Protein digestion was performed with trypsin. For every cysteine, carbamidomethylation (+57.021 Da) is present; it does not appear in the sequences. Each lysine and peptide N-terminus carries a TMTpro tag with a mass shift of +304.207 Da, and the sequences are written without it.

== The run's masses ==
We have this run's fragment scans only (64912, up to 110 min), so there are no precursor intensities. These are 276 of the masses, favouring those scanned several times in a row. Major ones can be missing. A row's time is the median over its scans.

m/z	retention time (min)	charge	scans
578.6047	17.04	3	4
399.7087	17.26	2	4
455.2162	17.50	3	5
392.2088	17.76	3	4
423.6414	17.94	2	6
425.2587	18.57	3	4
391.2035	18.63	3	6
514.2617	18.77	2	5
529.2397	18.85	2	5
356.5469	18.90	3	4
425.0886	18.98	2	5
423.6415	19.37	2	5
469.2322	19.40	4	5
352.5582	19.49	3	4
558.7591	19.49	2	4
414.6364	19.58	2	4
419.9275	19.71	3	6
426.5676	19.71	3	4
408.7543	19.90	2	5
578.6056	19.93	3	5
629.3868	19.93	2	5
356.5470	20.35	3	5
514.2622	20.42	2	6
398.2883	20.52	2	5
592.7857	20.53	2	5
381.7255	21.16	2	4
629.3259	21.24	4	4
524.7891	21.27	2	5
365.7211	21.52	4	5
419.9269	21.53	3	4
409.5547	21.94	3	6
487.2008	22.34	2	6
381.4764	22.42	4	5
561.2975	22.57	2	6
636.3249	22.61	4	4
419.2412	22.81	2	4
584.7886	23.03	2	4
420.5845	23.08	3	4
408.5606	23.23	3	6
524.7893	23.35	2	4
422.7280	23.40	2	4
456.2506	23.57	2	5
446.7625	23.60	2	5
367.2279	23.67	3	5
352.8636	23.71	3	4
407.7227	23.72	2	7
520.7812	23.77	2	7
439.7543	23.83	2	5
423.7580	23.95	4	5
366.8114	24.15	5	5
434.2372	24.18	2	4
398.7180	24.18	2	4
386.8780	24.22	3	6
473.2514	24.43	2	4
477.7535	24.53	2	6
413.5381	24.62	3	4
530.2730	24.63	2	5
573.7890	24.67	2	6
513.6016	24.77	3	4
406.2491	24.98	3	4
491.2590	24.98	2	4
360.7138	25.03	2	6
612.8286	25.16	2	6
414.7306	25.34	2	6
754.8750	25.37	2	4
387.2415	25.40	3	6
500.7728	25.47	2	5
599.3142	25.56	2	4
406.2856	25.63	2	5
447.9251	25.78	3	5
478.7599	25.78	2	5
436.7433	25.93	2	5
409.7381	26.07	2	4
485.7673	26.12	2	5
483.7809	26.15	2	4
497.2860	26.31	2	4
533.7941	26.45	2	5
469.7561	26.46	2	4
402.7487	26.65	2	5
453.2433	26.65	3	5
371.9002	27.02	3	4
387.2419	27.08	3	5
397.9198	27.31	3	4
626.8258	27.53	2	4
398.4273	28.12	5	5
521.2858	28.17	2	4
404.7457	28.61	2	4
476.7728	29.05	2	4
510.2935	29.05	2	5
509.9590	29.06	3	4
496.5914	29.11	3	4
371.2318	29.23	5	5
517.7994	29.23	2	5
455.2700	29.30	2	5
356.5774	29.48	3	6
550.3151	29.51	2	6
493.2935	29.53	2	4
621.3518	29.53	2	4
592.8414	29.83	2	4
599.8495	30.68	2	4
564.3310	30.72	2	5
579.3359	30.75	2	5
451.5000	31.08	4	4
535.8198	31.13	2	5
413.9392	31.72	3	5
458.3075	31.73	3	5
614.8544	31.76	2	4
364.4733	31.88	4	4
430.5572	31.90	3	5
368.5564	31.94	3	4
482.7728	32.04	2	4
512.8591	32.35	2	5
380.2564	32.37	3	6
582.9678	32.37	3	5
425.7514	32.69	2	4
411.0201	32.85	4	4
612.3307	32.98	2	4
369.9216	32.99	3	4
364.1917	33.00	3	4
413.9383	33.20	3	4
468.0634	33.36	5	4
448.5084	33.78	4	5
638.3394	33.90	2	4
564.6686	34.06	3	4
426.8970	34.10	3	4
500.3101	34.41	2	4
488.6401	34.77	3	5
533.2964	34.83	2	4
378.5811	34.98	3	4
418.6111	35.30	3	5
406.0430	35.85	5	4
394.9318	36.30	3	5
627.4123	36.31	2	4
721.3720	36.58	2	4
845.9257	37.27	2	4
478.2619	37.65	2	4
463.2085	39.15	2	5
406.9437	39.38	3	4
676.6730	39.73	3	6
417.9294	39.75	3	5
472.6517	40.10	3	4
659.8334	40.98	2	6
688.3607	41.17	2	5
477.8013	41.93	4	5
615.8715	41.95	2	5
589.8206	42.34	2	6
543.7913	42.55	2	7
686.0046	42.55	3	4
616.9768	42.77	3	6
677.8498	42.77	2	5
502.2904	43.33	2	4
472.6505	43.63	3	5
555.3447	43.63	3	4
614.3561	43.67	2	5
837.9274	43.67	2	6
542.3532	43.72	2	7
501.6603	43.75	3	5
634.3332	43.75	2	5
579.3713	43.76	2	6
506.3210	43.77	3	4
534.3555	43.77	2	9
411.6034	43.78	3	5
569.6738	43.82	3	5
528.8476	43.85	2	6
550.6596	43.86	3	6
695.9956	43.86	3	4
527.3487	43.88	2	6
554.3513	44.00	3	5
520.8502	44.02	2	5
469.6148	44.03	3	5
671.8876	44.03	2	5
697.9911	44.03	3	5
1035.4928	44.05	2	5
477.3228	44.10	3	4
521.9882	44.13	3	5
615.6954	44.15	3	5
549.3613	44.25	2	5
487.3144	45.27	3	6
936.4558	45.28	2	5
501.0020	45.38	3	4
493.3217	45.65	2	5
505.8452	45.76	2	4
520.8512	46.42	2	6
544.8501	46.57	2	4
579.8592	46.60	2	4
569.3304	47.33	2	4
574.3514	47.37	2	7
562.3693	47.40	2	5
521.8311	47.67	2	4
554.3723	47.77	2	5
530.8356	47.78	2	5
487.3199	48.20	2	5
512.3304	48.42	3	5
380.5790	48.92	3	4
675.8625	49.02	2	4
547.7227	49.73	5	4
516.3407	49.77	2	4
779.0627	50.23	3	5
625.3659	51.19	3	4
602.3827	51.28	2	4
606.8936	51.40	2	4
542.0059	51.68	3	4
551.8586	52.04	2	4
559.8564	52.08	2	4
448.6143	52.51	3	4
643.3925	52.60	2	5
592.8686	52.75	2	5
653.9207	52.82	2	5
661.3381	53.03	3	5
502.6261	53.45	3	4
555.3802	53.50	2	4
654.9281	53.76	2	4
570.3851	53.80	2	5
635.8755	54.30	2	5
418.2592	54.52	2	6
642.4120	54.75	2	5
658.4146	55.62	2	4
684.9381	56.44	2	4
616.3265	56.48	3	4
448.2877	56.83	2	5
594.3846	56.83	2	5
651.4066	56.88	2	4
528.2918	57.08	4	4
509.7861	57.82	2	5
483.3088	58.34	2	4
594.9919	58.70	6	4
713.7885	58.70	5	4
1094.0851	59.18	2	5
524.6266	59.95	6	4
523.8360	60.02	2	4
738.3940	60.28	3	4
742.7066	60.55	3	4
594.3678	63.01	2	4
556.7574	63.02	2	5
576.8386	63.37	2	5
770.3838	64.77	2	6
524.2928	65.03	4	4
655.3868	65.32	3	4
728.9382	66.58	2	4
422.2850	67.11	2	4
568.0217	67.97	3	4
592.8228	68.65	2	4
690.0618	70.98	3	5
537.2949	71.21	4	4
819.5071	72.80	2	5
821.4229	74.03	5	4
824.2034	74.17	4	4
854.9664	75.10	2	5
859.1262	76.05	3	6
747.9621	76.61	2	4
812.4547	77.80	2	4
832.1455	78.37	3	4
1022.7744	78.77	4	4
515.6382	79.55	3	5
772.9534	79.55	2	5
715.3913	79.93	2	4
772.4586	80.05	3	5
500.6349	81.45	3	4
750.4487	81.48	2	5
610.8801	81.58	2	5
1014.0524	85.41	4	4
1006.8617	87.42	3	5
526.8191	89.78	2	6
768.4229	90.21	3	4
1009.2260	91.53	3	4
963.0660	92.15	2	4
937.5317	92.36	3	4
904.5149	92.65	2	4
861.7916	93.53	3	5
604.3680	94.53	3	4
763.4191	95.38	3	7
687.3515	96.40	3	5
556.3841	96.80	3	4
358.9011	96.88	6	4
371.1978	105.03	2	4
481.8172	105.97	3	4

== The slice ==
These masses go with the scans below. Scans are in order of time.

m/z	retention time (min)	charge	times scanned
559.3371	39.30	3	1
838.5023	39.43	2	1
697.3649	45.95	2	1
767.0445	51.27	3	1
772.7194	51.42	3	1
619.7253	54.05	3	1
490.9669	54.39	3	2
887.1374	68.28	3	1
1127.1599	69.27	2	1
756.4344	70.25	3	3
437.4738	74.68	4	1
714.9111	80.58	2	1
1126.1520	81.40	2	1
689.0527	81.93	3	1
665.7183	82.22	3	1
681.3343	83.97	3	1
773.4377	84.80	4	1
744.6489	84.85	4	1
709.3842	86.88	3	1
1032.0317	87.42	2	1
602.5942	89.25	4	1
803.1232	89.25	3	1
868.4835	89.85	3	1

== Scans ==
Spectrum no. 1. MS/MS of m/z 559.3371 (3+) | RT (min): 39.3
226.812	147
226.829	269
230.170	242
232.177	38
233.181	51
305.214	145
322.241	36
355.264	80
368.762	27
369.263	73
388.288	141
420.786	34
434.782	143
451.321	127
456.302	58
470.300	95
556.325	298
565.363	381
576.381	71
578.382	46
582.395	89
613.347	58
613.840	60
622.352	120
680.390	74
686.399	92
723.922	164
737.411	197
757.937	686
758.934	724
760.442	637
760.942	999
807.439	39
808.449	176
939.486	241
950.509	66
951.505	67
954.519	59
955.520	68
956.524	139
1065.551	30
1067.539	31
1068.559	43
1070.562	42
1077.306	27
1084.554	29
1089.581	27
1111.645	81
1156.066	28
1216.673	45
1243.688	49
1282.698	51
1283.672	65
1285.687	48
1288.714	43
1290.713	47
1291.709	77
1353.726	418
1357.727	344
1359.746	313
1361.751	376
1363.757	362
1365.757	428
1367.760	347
Sequence: KMAGDNK, probability 0.99
Fragment ions:
m/z 451.321: y1
m/z 565.363: y2
m/z 680.390: y3
m/z 737.411: y4
m/z 808.449: y5
m/z 939.486: y6
m/z 369.263: b1(2+)
m/z 434.782: b2(2+)
m/z 470.300: b3(2+)
m/z 1111.645: b5
m/z 556.325: b5(2+)
m/z 613.347: b6(2+)
m/z 305.214: intact tag

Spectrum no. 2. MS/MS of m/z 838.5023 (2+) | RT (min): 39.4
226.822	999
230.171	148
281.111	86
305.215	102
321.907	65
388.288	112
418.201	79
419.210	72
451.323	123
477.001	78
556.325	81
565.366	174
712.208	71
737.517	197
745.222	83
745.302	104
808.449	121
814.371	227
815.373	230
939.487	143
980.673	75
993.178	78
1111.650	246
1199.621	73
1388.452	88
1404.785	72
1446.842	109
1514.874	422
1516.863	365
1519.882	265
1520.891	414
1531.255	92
Same neutral mass as scan 1, in a different charge state and at about the same time. Recurring here: that scan's b5, b5(2+), y1, y2, y5 and y6.
Sequence: KMAGDNK, probability 0.90
Fragment ions:
m/z 451.323: y1
m/z 565.366: y2
m/z 808.449: y5
m/z 939.487: y6
m/z 737.517: b1
m/z 1111.650: b5
m/z 556.325: b5(2+)
m/z 305.215: intact tag

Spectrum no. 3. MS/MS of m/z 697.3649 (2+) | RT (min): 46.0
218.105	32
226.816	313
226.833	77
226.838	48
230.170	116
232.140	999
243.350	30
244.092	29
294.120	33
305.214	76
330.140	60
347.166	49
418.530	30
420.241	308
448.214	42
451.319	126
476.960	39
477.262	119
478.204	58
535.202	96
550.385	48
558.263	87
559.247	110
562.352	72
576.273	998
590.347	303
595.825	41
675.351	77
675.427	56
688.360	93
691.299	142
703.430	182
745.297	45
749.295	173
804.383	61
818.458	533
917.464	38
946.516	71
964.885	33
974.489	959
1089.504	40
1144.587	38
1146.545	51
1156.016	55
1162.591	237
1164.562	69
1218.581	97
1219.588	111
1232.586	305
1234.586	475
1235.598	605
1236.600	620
Sequence: DGLIDQTDGR, probability 0.99
Fragment ions:
m/z 232.140: y2
m/z 347.166: y3
m/z 448.214: y4
m/z 576.273: y5
m/z 691.299: y6
m/z 804.383: y7
m/z 917.464: y8
m/z 974.489: y9
m/z 420.241: b1
m/z 477.262: b2
m/z 590.347: b3
m/z 703.430: b4
m/z 818.458: b5
m/z 946.516: b6
m/z 1162.591: b8
m/z 330.140: y3-NH3
m/z 558.263: y5-H2O
m/z 559.247: y5-NH3
m/z 1144.587: b8-H2O
m/z 562.352: a3
m/z 688.360: prec-H2O(2+)
m/z 244.092: int DQ
m/z 305.214: intact tag

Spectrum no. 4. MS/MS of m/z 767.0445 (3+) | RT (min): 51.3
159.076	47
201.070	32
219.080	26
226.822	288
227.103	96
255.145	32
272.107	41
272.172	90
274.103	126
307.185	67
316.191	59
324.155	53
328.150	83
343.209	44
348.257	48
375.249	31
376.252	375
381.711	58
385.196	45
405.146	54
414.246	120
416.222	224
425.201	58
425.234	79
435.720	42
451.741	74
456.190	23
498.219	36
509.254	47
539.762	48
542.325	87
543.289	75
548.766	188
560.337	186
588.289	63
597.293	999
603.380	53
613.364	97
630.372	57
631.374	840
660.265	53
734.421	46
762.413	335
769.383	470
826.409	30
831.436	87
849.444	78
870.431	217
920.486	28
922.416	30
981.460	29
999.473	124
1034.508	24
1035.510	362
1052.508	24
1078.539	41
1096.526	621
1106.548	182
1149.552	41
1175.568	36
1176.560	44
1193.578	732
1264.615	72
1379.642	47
Sequence: APSAMSADAPPETPEEAAPR, probability 0.99
Fragment ions:
m/z 272.172: y2
m/z 343.209: y3
m/z 414.246: y4
m/z 543.289: y5
m/z 769.383: y7
m/z 385.196: y7(2+)
m/z 870.431: y8
m/z 435.720: y8(2+)
m/z 999.473: y9
m/z 1096.526: y10
m/z 548.766: y10(2+)
m/z 1193.578: y11
m/z 597.293: y11(2+)
m/z 1264.615: y12
m/z 1379.642: y13
m/z 376.252: b1
m/z 560.337: b3
m/z 631.374: b4
m/z 762.413: b5
m/z 849.444: b6
m/z 920.486: b7
m/z 1035.510: b8
m/z 1106.548: b9
m/z 255.145: y2-NH3
m/z 981.460: y9-H2O
m/z 539.762: y10-H2O(2+)
m/z 1175.568: y11-H2O
m/z 1176.560: y11-NH3
m/z 588.289: y11-H2O(2+)
m/z 542.325: b3-H2O
m/z 613.364: b4-H2O
m/z 831.436: b6-H2O
m/z 348.257: a1
m/z 603.380: a4
m/z 734.421: a5
m/z 159.076: int SA
m/z 201.070: int MS-H2O
m/z 219.080: int MS
m/z 227.103: int PE
m/z 274.103: int SAD
m/z 324.155: int PPE
m/z 328.150: int PET
m/z 405.146: int MSAD
m/z 425.201: int PPET
m/z 498.219: int PEEAA

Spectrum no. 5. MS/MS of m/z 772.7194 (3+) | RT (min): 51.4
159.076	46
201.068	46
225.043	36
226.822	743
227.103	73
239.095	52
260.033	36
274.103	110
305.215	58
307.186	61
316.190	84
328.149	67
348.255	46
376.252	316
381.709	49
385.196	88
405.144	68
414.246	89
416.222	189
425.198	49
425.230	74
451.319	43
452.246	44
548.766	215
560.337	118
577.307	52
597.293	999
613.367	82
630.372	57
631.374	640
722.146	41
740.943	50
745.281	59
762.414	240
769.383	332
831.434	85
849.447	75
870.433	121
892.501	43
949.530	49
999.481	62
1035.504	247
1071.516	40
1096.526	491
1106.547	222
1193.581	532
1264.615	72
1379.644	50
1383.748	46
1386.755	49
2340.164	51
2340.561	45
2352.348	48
Sequence: APSAMSADAP[Oxidation]PETPEEAAPR as its M+1 isotope, probability 0.90
Fragment ions:
m/z 414.246: y4
m/z 769.383: y7
m/z 385.196: y7(2+)
m/z 870.433: y8
m/z 999.481: y9
m/z 1096.526: y10
m/z 548.766: y10(2+)
m/z 376.252: b1
m/z 560.337: b3
m/z 631.374: b4
m/z 762.414: b5
m/z 849.447: b6
m/z 1035.504: b8
m/z 1106.547: b9
m/z 613.367: b4-H2O
m/z 831.434: b6-H2O
m/z 348.255: a1
m/z 159.076: int SA
m/z 227.103: int PE
m/z 274.103: int SAD
m/z 328.149: int PET
m/z 405.144: int MSAD
m/z 305.215: intact tag

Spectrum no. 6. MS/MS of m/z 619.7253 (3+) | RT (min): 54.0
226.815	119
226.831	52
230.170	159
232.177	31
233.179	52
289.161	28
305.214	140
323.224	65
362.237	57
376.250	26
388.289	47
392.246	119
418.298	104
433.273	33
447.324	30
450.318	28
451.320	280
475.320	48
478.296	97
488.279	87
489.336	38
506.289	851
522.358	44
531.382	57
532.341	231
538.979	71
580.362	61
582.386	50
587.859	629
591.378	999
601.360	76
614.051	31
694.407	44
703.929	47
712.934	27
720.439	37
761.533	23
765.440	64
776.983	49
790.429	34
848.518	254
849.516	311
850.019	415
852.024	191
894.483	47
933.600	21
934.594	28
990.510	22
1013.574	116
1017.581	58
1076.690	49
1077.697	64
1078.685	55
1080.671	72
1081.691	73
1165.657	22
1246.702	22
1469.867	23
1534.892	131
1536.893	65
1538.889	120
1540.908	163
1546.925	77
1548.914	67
Sequence: LIKEANEK, probability 0.45; or IIKEANEK, probability 0.45
Mass alone cannot separate the I and L versions.
Fragment ions, assuming the first:
m/z 451.320: y1
m/z 580.362: y2
m/z 694.407: y3
m/z 765.440: y4
m/z 894.483: y5
m/z 720.439: y7(2+)
m/z 418.298: b1
m/z 531.382: b2
m/z 582.386: b5(2+)
m/z 703.929: b7(2+)
m/z 614.051: prec-NH3(3+)
m/z 305.214: intact tag

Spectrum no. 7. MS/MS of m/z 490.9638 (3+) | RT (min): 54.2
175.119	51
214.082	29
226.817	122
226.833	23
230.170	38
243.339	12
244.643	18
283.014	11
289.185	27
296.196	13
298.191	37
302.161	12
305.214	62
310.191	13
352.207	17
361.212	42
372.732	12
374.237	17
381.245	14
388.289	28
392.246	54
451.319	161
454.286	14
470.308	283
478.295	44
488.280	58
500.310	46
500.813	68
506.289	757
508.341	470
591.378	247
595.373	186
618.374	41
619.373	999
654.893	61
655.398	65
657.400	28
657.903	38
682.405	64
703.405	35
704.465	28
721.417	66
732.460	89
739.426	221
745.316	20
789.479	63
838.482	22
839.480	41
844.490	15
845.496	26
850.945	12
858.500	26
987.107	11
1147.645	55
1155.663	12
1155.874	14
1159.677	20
Sequence: SNLLGSSGK, probability 0.99
Fragment ions:
m/z 451.319: y1
m/z 508.341: y2
m/z 595.373: y3
m/z 298.191: y3(2+)
m/z 682.405: y4
m/z 739.426: y5
m/z 392.246: b1
m/z 506.289: b2
m/z 619.373: b3
m/z 732.460: b4
m/z 789.479: b5
m/z 289.185: y3-H2O(2+)
m/z 721.417: y5-H2O
m/z 361.212: y5-H2O(2+)
m/z 488.280: b2-H2O
m/z 858.500: b6-H2O
m/z 478.295: a2
m/z 591.378: a3
m/z 704.465: a4
m/z 305.214: intact tag

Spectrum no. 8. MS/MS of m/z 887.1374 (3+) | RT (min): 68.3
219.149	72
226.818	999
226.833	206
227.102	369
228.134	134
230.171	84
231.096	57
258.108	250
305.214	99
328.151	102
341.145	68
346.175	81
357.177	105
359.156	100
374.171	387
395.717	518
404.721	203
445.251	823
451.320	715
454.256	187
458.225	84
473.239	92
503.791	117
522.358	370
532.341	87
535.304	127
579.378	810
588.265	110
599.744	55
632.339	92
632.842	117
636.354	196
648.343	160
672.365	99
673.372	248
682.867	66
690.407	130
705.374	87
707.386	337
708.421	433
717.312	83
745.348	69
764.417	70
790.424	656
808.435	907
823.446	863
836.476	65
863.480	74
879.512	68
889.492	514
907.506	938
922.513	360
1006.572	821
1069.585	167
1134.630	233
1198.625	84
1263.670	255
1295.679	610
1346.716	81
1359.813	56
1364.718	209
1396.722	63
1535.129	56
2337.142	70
Sequence: TETATVVQETPEFVDEGAK, probability 0.99
Fragment ions:
m/z 451.320: y1
m/z 522.358: y2
m/z 579.378: y3
m/z 708.421: y4
m/z 823.446: y5
m/z 922.513: y6
m/z 1069.585: y7
m/z 1198.625: y8
m/z 1295.679: y9
m/z 648.343: y9(2+)
m/z 1396.722: y10
m/z 535.304: b2
m/z 636.354: b3
m/z 707.386: b4
m/z 808.435: b5
m/z 907.506: b6
m/z 1006.572: b7
m/z 1134.630: b8
m/z 1263.670: b9
m/z 1364.718: b10
m/z 690.407: y4-H2O
m/z 790.424: b5-H2O
m/z 889.492: b6-H2O
m/z 1346.716: b10-H2O
m/z 879.512: a6
m/z 227.102: int PE
m/z 228.134: int VQ
m/z 231.096: int ET
m/z 258.108: int QE
m/z 328.151: int ETP
m/z 341.145: int QET-H2O
m/z 357.177: int VQE
m/z 359.156: int QET
m/z 374.171: int PEF
m/z 458.225: int VQET
m/z 473.239: int PEFV
m/z 588.265: int PEFVD
m/z 717.312: int PEFVDE
m/z 305.214: intact tag

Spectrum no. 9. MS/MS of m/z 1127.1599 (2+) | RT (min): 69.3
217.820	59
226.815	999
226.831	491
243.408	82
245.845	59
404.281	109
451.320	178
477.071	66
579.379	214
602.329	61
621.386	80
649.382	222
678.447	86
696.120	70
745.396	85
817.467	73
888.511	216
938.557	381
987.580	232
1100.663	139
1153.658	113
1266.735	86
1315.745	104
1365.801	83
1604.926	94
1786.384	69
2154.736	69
Sequence: VSGTPAAVINTPYVQK, probability 0.99
Fragment ions:
m/z 451.320: y1
m/z 579.379: y2
m/z 678.447: y3
m/z 938.557: y5
m/z 1153.658: y7
m/z 1266.735: y8
m/z 1365.801: y9
m/z 1604.926: y12
m/z 404.281: b1
m/z 649.382: b4
m/z 817.467: b6
m/z 888.511: b7
m/z 987.580: b8
m/z 1100.663: b9
m/z 1315.745: b11
m/z 621.386: a4

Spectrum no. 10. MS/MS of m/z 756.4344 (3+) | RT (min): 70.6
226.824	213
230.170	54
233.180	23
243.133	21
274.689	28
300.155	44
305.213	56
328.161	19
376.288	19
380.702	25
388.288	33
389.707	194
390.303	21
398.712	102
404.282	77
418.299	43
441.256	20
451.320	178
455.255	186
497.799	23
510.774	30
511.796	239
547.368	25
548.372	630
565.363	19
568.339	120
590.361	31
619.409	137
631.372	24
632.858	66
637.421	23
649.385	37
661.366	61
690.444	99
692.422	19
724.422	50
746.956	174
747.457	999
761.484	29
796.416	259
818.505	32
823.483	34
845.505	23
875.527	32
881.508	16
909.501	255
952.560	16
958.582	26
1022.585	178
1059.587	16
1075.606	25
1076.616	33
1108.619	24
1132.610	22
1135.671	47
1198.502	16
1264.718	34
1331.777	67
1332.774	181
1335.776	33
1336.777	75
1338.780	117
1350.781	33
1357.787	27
Sequence: VGSTM[Oxidation]IILEGAGGAAAPK, probability 0.99
Fragment ions:
m/z 451.320: y1
m/z 548.372: y2
m/z 274.689: y2(2+)
m/z 619.409: y3
m/z 690.444: y4
m/z 761.484: y5
m/z 818.505: y6
m/z 875.527: y7
m/z 404.282: b1
m/z 649.385: b4
m/z 796.416: b5
m/z 909.501: b6
m/z 1022.585: b7
m/z 1135.671: b8
m/z 1264.718: b9
m/z 631.372: b4-H2O
m/z 845.505: b6-CH4SO
m/z 958.582: b7-CH4SO
m/z 376.288: a1
m/z 881.508: a6
m/z 300.155: int LEG
m/z 305.213: intact tag

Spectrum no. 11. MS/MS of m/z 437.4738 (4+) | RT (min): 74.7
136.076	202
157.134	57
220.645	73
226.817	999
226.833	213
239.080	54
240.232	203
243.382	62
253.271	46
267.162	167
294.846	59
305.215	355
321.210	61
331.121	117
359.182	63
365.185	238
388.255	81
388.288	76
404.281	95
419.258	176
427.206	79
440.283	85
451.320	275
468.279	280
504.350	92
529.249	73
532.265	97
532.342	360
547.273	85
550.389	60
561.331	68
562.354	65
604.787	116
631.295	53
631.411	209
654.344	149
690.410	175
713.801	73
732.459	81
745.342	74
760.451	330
Sequence: no peptide assigned

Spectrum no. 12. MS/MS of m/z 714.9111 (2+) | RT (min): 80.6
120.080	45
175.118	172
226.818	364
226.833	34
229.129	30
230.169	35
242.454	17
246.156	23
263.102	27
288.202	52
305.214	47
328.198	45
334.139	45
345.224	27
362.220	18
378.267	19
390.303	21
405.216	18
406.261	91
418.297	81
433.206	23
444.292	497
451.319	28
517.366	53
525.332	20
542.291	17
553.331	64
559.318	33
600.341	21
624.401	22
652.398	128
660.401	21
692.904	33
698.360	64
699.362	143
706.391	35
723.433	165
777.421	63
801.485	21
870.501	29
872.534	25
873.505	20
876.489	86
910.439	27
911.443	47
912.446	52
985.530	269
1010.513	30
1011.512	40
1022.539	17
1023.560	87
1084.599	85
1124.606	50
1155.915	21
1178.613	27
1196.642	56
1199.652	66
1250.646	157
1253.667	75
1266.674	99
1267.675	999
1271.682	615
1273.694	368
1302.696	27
Sequence: TFVAFDVVAR, probability 0.99
Fragment ions:
m/z 175.118: y1
m/z 246.156: y2
m/z 345.224: y3
m/z 444.292: y4
m/z 559.318: y5
m/z 706.391: y6
m/z 777.421: y7
m/z 876.489: y8
m/z 1023.560: y9
m/z 406.261: b1
m/z 553.331: b2
m/z 652.398: b3
m/z 723.433: b4
m/z 870.501: b5
m/z 985.530: b6
m/z 1084.599: b7
m/z 229.129: y2-NH3
m/z 328.198: y3-NH3
m/z 542.291: y5-NH3
m/z 378.267: a1
m/z 525.332: a2
m/z 624.401: a3
m/z 334.139: int AFD
m/z 433.206: int VAFD
m/z 120.080: immonium F
m/z 305.214: intact tag

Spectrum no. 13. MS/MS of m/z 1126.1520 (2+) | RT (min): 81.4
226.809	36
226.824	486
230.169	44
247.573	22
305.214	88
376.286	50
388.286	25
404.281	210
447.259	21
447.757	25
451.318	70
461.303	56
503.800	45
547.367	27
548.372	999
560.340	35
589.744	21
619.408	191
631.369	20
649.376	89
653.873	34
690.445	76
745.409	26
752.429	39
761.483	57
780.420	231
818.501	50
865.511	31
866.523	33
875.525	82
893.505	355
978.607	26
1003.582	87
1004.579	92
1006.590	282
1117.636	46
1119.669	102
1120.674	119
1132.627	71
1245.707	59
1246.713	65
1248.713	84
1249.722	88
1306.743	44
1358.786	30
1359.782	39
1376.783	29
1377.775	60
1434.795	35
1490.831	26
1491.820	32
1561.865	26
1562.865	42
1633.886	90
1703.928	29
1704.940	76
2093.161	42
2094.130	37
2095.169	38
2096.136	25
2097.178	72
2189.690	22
Against scan 10, the neutral mass is about 15.99 Da lighter. The peaks in common include scan 10's b4, y1, y2, y3, y4, y5, y6 and y7. Moved by the same mass: that scan's b5 to 780.420, b6 to 893.505, b7 to 1006.590, b8 to 1119.669, b9 to 1248.713.
Sequence: VGSTMIILEGAGGAAAPK, probability 0.99
Fragment ions:
m/z 451.318: y1
m/z 548.372: y2
m/z 619.408: y3
m/z 690.445: y4
m/z 761.483: y5
m/z 818.501: y6
m/z 875.525: y7
m/z 1003.582: y9
m/z 1132.627: y10
m/z 1245.707: y11
m/z 1358.786: y12
m/z 404.281: b1
m/z 461.303: b2
m/z 649.376: b4
m/z 780.420: b5
m/z 893.505: b6
m/z 1006.590: b7
m/z 1119.669: b8
m/z 1248.713: b9
m/z 1376.783: b11
m/z 1561.865: b14
m/z 1703.928: b16
m/z 631.369: b4-H2O
m/z 376.286: a1
m/z 752.429: a5
m/z 865.511: a6
m/z 1117.636: prec-NH3(2+)
m/z 305.214: intact tag
m/z 1004.579: y9 iso1
m/z 1120.674: b8 iso1
m/z 1246.713: y11 iso1
m/z 1249.722: b9 iso1
m/z 1359.782: y12 iso1
m/z 1562.865: b14 iso1

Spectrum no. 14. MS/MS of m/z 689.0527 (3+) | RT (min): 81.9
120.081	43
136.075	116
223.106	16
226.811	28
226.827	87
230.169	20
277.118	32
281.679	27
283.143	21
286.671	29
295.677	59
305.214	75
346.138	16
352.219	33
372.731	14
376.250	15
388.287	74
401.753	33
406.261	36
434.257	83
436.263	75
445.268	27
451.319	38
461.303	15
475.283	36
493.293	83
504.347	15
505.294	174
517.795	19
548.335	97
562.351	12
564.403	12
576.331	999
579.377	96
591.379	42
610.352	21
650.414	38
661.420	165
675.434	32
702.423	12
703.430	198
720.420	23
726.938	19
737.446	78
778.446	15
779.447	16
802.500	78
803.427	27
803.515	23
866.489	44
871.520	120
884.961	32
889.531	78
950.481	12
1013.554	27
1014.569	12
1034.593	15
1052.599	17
Sequence: TSPIVSYFESAKQ, probability 0.99
Fragment ions:
m/z 579.377: y2
m/z 650.414: y3
m/z 737.446: y4
m/z 866.489: y5
m/z 1013.554: y6
m/z 406.261: b1
m/z 493.293: b2
m/z 703.430: b4
m/z 802.500: b5
m/z 889.531: b6
m/z 1052.599: b7
m/z 281.679: y2-NH3(2+)
m/z 720.420: y4-NH3
m/z 475.283: b2-H2O
m/z 871.520: b6-H2O
m/z 562.351: a3
m/z 675.434: a4
m/z 591.379: int SAK
m/z 120.081: immonium F
m/z 136.075: immonium Y
m/z 305.214: intact tag

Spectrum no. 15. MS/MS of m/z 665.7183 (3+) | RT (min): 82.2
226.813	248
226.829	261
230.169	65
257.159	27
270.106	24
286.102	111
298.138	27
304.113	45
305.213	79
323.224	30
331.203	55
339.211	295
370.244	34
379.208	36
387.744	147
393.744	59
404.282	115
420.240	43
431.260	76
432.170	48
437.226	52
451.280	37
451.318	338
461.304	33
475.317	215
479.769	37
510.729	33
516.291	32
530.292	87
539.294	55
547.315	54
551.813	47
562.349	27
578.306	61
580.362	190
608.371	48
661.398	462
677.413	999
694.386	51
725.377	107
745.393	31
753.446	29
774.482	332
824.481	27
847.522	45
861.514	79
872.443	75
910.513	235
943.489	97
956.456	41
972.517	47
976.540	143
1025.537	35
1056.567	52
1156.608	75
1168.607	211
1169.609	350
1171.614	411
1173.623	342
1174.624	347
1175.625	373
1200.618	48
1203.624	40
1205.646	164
Sequence: VAWLSDTAGLPEK, probability 0.99
Fragment ions:
m/z 451.318: y1
m/z 580.362: y2
m/z 677.413: y3
m/z 339.211: y3(2+)
m/z 847.522: y5
m/z 404.282: b1
m/z 475.317: b2
m/z 661.398: b3
m/z 774.482: b4
m/z 861.514: b5
m/z 976.540: b6
m/z 1205.646: b9
m/z 562.349: y2-H2O
m/z 286.102: int SDT-H2O
m/z 304.113: int SDT
m/z 305.213: intact tag
Looks chimeric with: DSAFFALVR, 2+, precursor 665.38. Ions: b3 578.306, b4 725.377, b5 872.443, y8 910.513, b6 943.489, b7 1056.567

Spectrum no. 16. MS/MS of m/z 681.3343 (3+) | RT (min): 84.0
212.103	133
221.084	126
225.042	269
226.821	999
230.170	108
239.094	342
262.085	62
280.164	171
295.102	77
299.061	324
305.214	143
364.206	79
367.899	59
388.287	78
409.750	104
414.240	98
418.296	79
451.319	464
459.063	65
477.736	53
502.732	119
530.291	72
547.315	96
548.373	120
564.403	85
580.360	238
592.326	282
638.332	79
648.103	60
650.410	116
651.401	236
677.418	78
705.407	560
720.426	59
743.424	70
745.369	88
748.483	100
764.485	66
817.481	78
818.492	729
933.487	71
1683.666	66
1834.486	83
Sequence: unknown

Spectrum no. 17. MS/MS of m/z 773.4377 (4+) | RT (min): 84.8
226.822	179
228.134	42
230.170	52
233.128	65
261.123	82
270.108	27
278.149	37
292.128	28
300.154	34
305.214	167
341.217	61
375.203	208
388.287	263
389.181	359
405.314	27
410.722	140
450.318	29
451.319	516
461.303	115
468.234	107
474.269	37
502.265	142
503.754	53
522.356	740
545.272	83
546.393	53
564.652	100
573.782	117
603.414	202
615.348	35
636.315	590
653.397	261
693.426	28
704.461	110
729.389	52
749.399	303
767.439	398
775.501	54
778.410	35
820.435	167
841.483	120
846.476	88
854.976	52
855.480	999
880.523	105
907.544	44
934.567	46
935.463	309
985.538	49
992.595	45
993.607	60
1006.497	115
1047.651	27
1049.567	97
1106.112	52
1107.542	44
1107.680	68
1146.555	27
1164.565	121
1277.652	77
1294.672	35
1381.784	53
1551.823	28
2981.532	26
Sequence: SEDIADATGIKPYQLLNMAK, probability 0.99
Fragment ions:
m/z 451.319: y1
m/z 522.356: y2
m/z 653.397: y3
m/z 767.439: y4
m/z 880.523: y5
m/z 993.607: y6
m/z 1381.784: y9
m/z 907.544: y10(2+)
m/z 992.595: y12(2+)
m/z 636.315: b3
m/z 749.399: b4
m/z 820.435: b5
m/z 935.463: b6
m/z 1006.497: b7
m/z 1107.542: b8
m/z 1164.565: b9
m/z 1277.652: b10
m/z 855.480: b11(2+)
m/z 985.538: b13(2+)
m/z 1049.567: b14(2+)
m/z 1106.112: b15(2+)
m/z 1146.555: b9-H2O
m/z 846.476: b11-H2O(2+)
m/z 228.134: int LN
m/z 233.128: int PY-CO
m/z 261.123: int PY
m/z 292.128: int YQ
m/z 300.154: int DIA
m/z 341.217: int LLN
m/z 389.181: int PYQ
m/z 502.265: int PYQL
m/z 546.393: int IK
m/z 603.414: int GIK
m/z 615.348: int PYQLL
m/z 693.426: int KPY
m/z 704.461: int TGIK
m/z 729.389: int PYQLLN
m/z 305.214: intact tag

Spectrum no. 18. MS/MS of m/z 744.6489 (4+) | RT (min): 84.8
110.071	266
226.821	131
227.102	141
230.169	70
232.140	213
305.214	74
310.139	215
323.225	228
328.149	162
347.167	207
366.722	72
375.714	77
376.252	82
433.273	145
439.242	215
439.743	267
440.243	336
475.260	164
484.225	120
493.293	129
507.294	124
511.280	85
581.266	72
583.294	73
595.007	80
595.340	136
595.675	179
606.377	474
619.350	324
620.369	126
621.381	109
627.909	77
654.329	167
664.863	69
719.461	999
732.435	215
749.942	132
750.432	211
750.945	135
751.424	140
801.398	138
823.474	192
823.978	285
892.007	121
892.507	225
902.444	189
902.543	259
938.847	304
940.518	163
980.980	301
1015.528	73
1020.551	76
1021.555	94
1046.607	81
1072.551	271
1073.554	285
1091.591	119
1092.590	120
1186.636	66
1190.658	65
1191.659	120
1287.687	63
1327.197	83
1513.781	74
Sequence: QWILGLPGDATDYKLDDQYR, probability 0.80
Fragment ions:
m/z 581.266: y4
m/z 980.980: y14(2+)
m/z 654.329: y14(3+)
m/z 433.273: b1
m/z 619.350: b2
m/z 732.435: b3
m/z 902.543: b5
m/z 305.214: intact tag

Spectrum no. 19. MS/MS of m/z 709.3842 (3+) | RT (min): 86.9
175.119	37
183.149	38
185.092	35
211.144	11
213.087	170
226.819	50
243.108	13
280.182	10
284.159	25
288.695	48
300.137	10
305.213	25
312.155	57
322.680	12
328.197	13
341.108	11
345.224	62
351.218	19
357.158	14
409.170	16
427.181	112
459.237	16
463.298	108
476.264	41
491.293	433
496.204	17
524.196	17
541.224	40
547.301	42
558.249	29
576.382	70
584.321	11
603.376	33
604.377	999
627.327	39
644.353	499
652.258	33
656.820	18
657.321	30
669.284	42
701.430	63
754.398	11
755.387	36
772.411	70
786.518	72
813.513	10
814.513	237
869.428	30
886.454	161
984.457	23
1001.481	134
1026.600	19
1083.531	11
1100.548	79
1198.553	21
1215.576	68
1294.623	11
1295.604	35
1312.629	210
Sequence: WIPIPDVDNQPAMGLR, probability 0.99
Fragment ions:
m/z 175.119: y1
m/z 345.224: y3
m/z 476.264: y4
m/z 547.301: y5
m/z 644.353: y6
m/z 322.680: y6(2+)
m/z 772.411: y7
m/z 886.454: y8
m/z 1001.481: y9
m/z 1100.548: y10
m/z 1215.576: y11
m/z 1312.629: y12
m/z 656.820: y12(2+)
m/z 491.293: b1
m/z 604.377: b2
m/z 701.430: b3
m/z 814.513: b4
m/z 1026.600: b6
m/z 328.197: y3-NH3
m/z 459.237: y4-NH3
m/z 627.327: y6-NH3
m/z 755.387: y7-NH3
m/z 869.428: y8-NH3
m/z 984.457: y9-NH3
m/z 1083.531: y10-NH3
m/z 1198.553: y11-NH3
m/z 1294.623: y12-H2O
m/z 1295.604: y12-NH3
m/z 463.298: a1
m/z 576.382: a2
m/z 786.518: a4
m/z 183.149: int IP-CO
m/z 185.092: int PD-CO
m/z 211.144: int IP
m/z 213.087: int PD
m/z 243.108: int NQ
m/z 300.137: int PAM
m/z 312.155: int PDV
m/z 357.158: int PAMG
m/z 427.181: int PDVD
m/z 541.224: int PDVDN
m/z 669.284: int PDVDNQ
m/z 305.213: intact tag

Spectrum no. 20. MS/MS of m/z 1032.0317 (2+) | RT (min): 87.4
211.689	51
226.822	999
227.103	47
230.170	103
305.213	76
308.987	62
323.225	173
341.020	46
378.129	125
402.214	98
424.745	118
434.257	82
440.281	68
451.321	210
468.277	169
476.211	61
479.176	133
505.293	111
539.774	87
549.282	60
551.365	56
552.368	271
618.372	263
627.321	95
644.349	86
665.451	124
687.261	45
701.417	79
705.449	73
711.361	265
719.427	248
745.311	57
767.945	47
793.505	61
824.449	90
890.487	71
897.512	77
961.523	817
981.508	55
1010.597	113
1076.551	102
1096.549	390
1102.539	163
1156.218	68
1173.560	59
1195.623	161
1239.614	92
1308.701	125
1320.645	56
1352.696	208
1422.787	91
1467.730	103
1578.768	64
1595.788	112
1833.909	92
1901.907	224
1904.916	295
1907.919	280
Sequence: YQDLYDAFVGPAPFR, probability 0.99
Fragment ions:
m/z 644.349: y6
m/z 890.487: y8
m/z 961.523: y9
m/z 1076.551: y10
m/z 1239.614: y11
m/z 1352.696: y12
m/z 1467.730: y13
m/z 1595.788: y14
m/z 468.277: b1
m/z 711.361: b3
m/z 824.449: b4
m/z 1102.539: b6
m/z 1173.560: b7
m/z 1320.645: b8
m/z 402.214: y3-NH3
m/z 627.321: y6-NH3
m/z 1578.768: y14-NH3
m/z 440.281: a1
m/z 305.213: intact tag

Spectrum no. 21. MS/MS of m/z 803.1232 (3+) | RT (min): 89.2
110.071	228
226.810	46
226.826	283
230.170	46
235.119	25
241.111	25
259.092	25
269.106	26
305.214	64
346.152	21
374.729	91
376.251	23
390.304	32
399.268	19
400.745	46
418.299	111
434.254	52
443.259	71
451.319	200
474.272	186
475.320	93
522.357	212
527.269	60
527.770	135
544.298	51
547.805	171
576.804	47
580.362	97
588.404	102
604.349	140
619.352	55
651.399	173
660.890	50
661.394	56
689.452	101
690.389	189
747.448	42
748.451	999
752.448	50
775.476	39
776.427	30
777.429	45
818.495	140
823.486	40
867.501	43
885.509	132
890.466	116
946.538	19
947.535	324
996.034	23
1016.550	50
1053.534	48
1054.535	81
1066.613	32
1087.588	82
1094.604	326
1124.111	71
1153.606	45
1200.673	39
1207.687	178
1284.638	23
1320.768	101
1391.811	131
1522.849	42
Sequence: LGLTEEFILAMHPEAK, probability 0.99
Fragment ions:
m/z 451.319: y1
m/z 522.357: y2
m/z 651.399: y3
m/z 748.451: y4
m/z 374.729: y4(2+)
m/z 885.509: y5
m/z 443.259: y5(2+)
m/z 1016.550: y6
m/z 1087.588: y7
m/z 544.298: y7(2+)
m/z 1200.673: y8
m/z 418.299: b1
m/z 475.320: b2
m/z 588.404: b3
m/z 689.452: b4
m/z 818.495: b5
m/z 947.535: b6
m/z 1094.604: b7
m/z 1207.687: b8
m/z 1320.768: b9
m/z 1391.811: b10
m/z 1522.849: b11
m/z 867.501: y5-H2O
m/z 434.254: y5-H2O(2+)
m/z 390.304: a1
m/z 1066.613: a7
m/z 235.119: int HP
m/z 241.111: int MH-CO
m/z 259.092: int EE
m/z 269.106: int MH
m/z 110.071: immonium H
m/z 305.214: intact tag

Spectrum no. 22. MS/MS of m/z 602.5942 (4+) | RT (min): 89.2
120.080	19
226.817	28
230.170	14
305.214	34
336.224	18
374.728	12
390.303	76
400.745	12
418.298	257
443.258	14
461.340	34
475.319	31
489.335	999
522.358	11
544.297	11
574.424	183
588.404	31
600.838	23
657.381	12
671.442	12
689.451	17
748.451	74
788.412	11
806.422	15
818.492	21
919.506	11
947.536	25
Same neutral mass as scan 21, at another charge and at about the same time. The peaks in common include scan 21's b4, b5, b6, y2, y4, y4(2+), y5(2+) and y7(2+).
Sequence: LGLTEEFILAMHPEAK, probability 0.99
Fragment ions:
m/z 522.358: y2
m/z 748.451: y4
m/z 374.728: y4(2+)
m/z 443.258: y5(2+)
m/z 544.297: y7(2+)
m/z 600.838: y8(2+)
m/z 657.381: y9(2+)
m/z 418.298: b1
m/z 475.319: b2
m/z 588.404: b3
m/z 689.451: b4
m/z 818.492: b5
m/z 947.536: b6
m/z 671.442: b4-H2O
m/z 390.303: a1
m/z 120.080: immonium F
m/z 305.214: intact tag

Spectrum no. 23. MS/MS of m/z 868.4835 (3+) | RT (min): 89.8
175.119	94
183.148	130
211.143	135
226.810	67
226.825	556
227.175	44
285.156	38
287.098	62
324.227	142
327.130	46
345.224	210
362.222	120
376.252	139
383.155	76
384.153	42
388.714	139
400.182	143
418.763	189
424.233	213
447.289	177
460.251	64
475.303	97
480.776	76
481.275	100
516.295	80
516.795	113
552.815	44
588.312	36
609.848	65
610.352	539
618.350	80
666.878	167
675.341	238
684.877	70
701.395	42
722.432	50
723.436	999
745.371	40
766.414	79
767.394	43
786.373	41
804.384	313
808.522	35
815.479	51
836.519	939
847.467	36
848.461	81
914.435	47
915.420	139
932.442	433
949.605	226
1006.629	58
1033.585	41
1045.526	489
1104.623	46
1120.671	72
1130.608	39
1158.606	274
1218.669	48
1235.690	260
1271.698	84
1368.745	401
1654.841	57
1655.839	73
Sequence: AAYLLLGNDPLLLQESQDAVR, probability 0.99
Fragment ions:
m/z 175.119: y1
m/z 345.224: y3
m/z 460.251: y4
m/z 588.312: y5
m/z 675.341: y6
m/z 804.384: y7
m/z 932.442: y8
m/z 1045.526: y9
m/z 1158.606: y10
m/z 1271.698: y11
m/z 1368.745: y12
m/z 684.877: y12(2+)
m/z 1654.841: y15
m/z 376.252: b1
m/z 447.289: b2
m/z 610.352: b3
m/z 723.436: b4
m/z 836.519: b5
m/z 949.605: b6
m/z 1006.629: b7
m/z 1120.671: b8
m/z 1235.690: b9
m/z 786.373: y7-H2O
m/z 914.435: y8-H2O
m/z 915.420: y8-NH3
m/z 1218.669: b9-NH3
m/z 808.522: a5
m/z 183.148: int PL-CO
m/z 211.143: int PL
m/z 227.175: int LL
m/z 285.156: int LGN
m/z 287.098: int GND
m/z 324.227: int PLL
m/z 327.130: int NDP
m/z 384.153: int GNDP
m/z 400.182: int LGND
m/z 1655.839: y15 iso1

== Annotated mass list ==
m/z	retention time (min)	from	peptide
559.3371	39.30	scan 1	KMAGDNK
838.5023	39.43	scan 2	KMAGDNK
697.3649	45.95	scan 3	DGLIDQTDGR
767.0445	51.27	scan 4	APSAMSADAPPETPEEAAPR
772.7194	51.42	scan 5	APSAMSADAP[Oxidation]PETPEEAAPR as its M+1 isotope
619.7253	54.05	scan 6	LIKEANEK (I or L uncertain)
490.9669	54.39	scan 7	SNLLGSSGK
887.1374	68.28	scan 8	TETATVVQETPEFVDEGAK
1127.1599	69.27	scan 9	VSGTPAAVINTPYVQK
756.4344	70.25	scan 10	VGSTM[Oxidation]IILEGAGGAAAPK
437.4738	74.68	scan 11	unlabelled
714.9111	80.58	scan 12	TFVAFDVVAR
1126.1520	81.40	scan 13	VGSTMIILEGAGGAAAPK
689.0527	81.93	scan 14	TSPIVSYFESAKQ
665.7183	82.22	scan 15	VAWLSDTAGLPEK
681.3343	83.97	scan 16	unlabelled
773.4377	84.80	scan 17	SEDIADATGIKPYQLLNMAK
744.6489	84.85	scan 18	QWILGLPGDATDYKLDDQYR (uncertain)
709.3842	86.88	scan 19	WIPIPDVDNQPAMGLR
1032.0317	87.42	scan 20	YQDLYDAFVGPAPFR
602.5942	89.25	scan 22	LGLTEEFILAMHPEAK
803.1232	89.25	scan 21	LGLTEEFILAMHPEAK
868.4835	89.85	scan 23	AAYLLLGNDPLLLQESQDAVR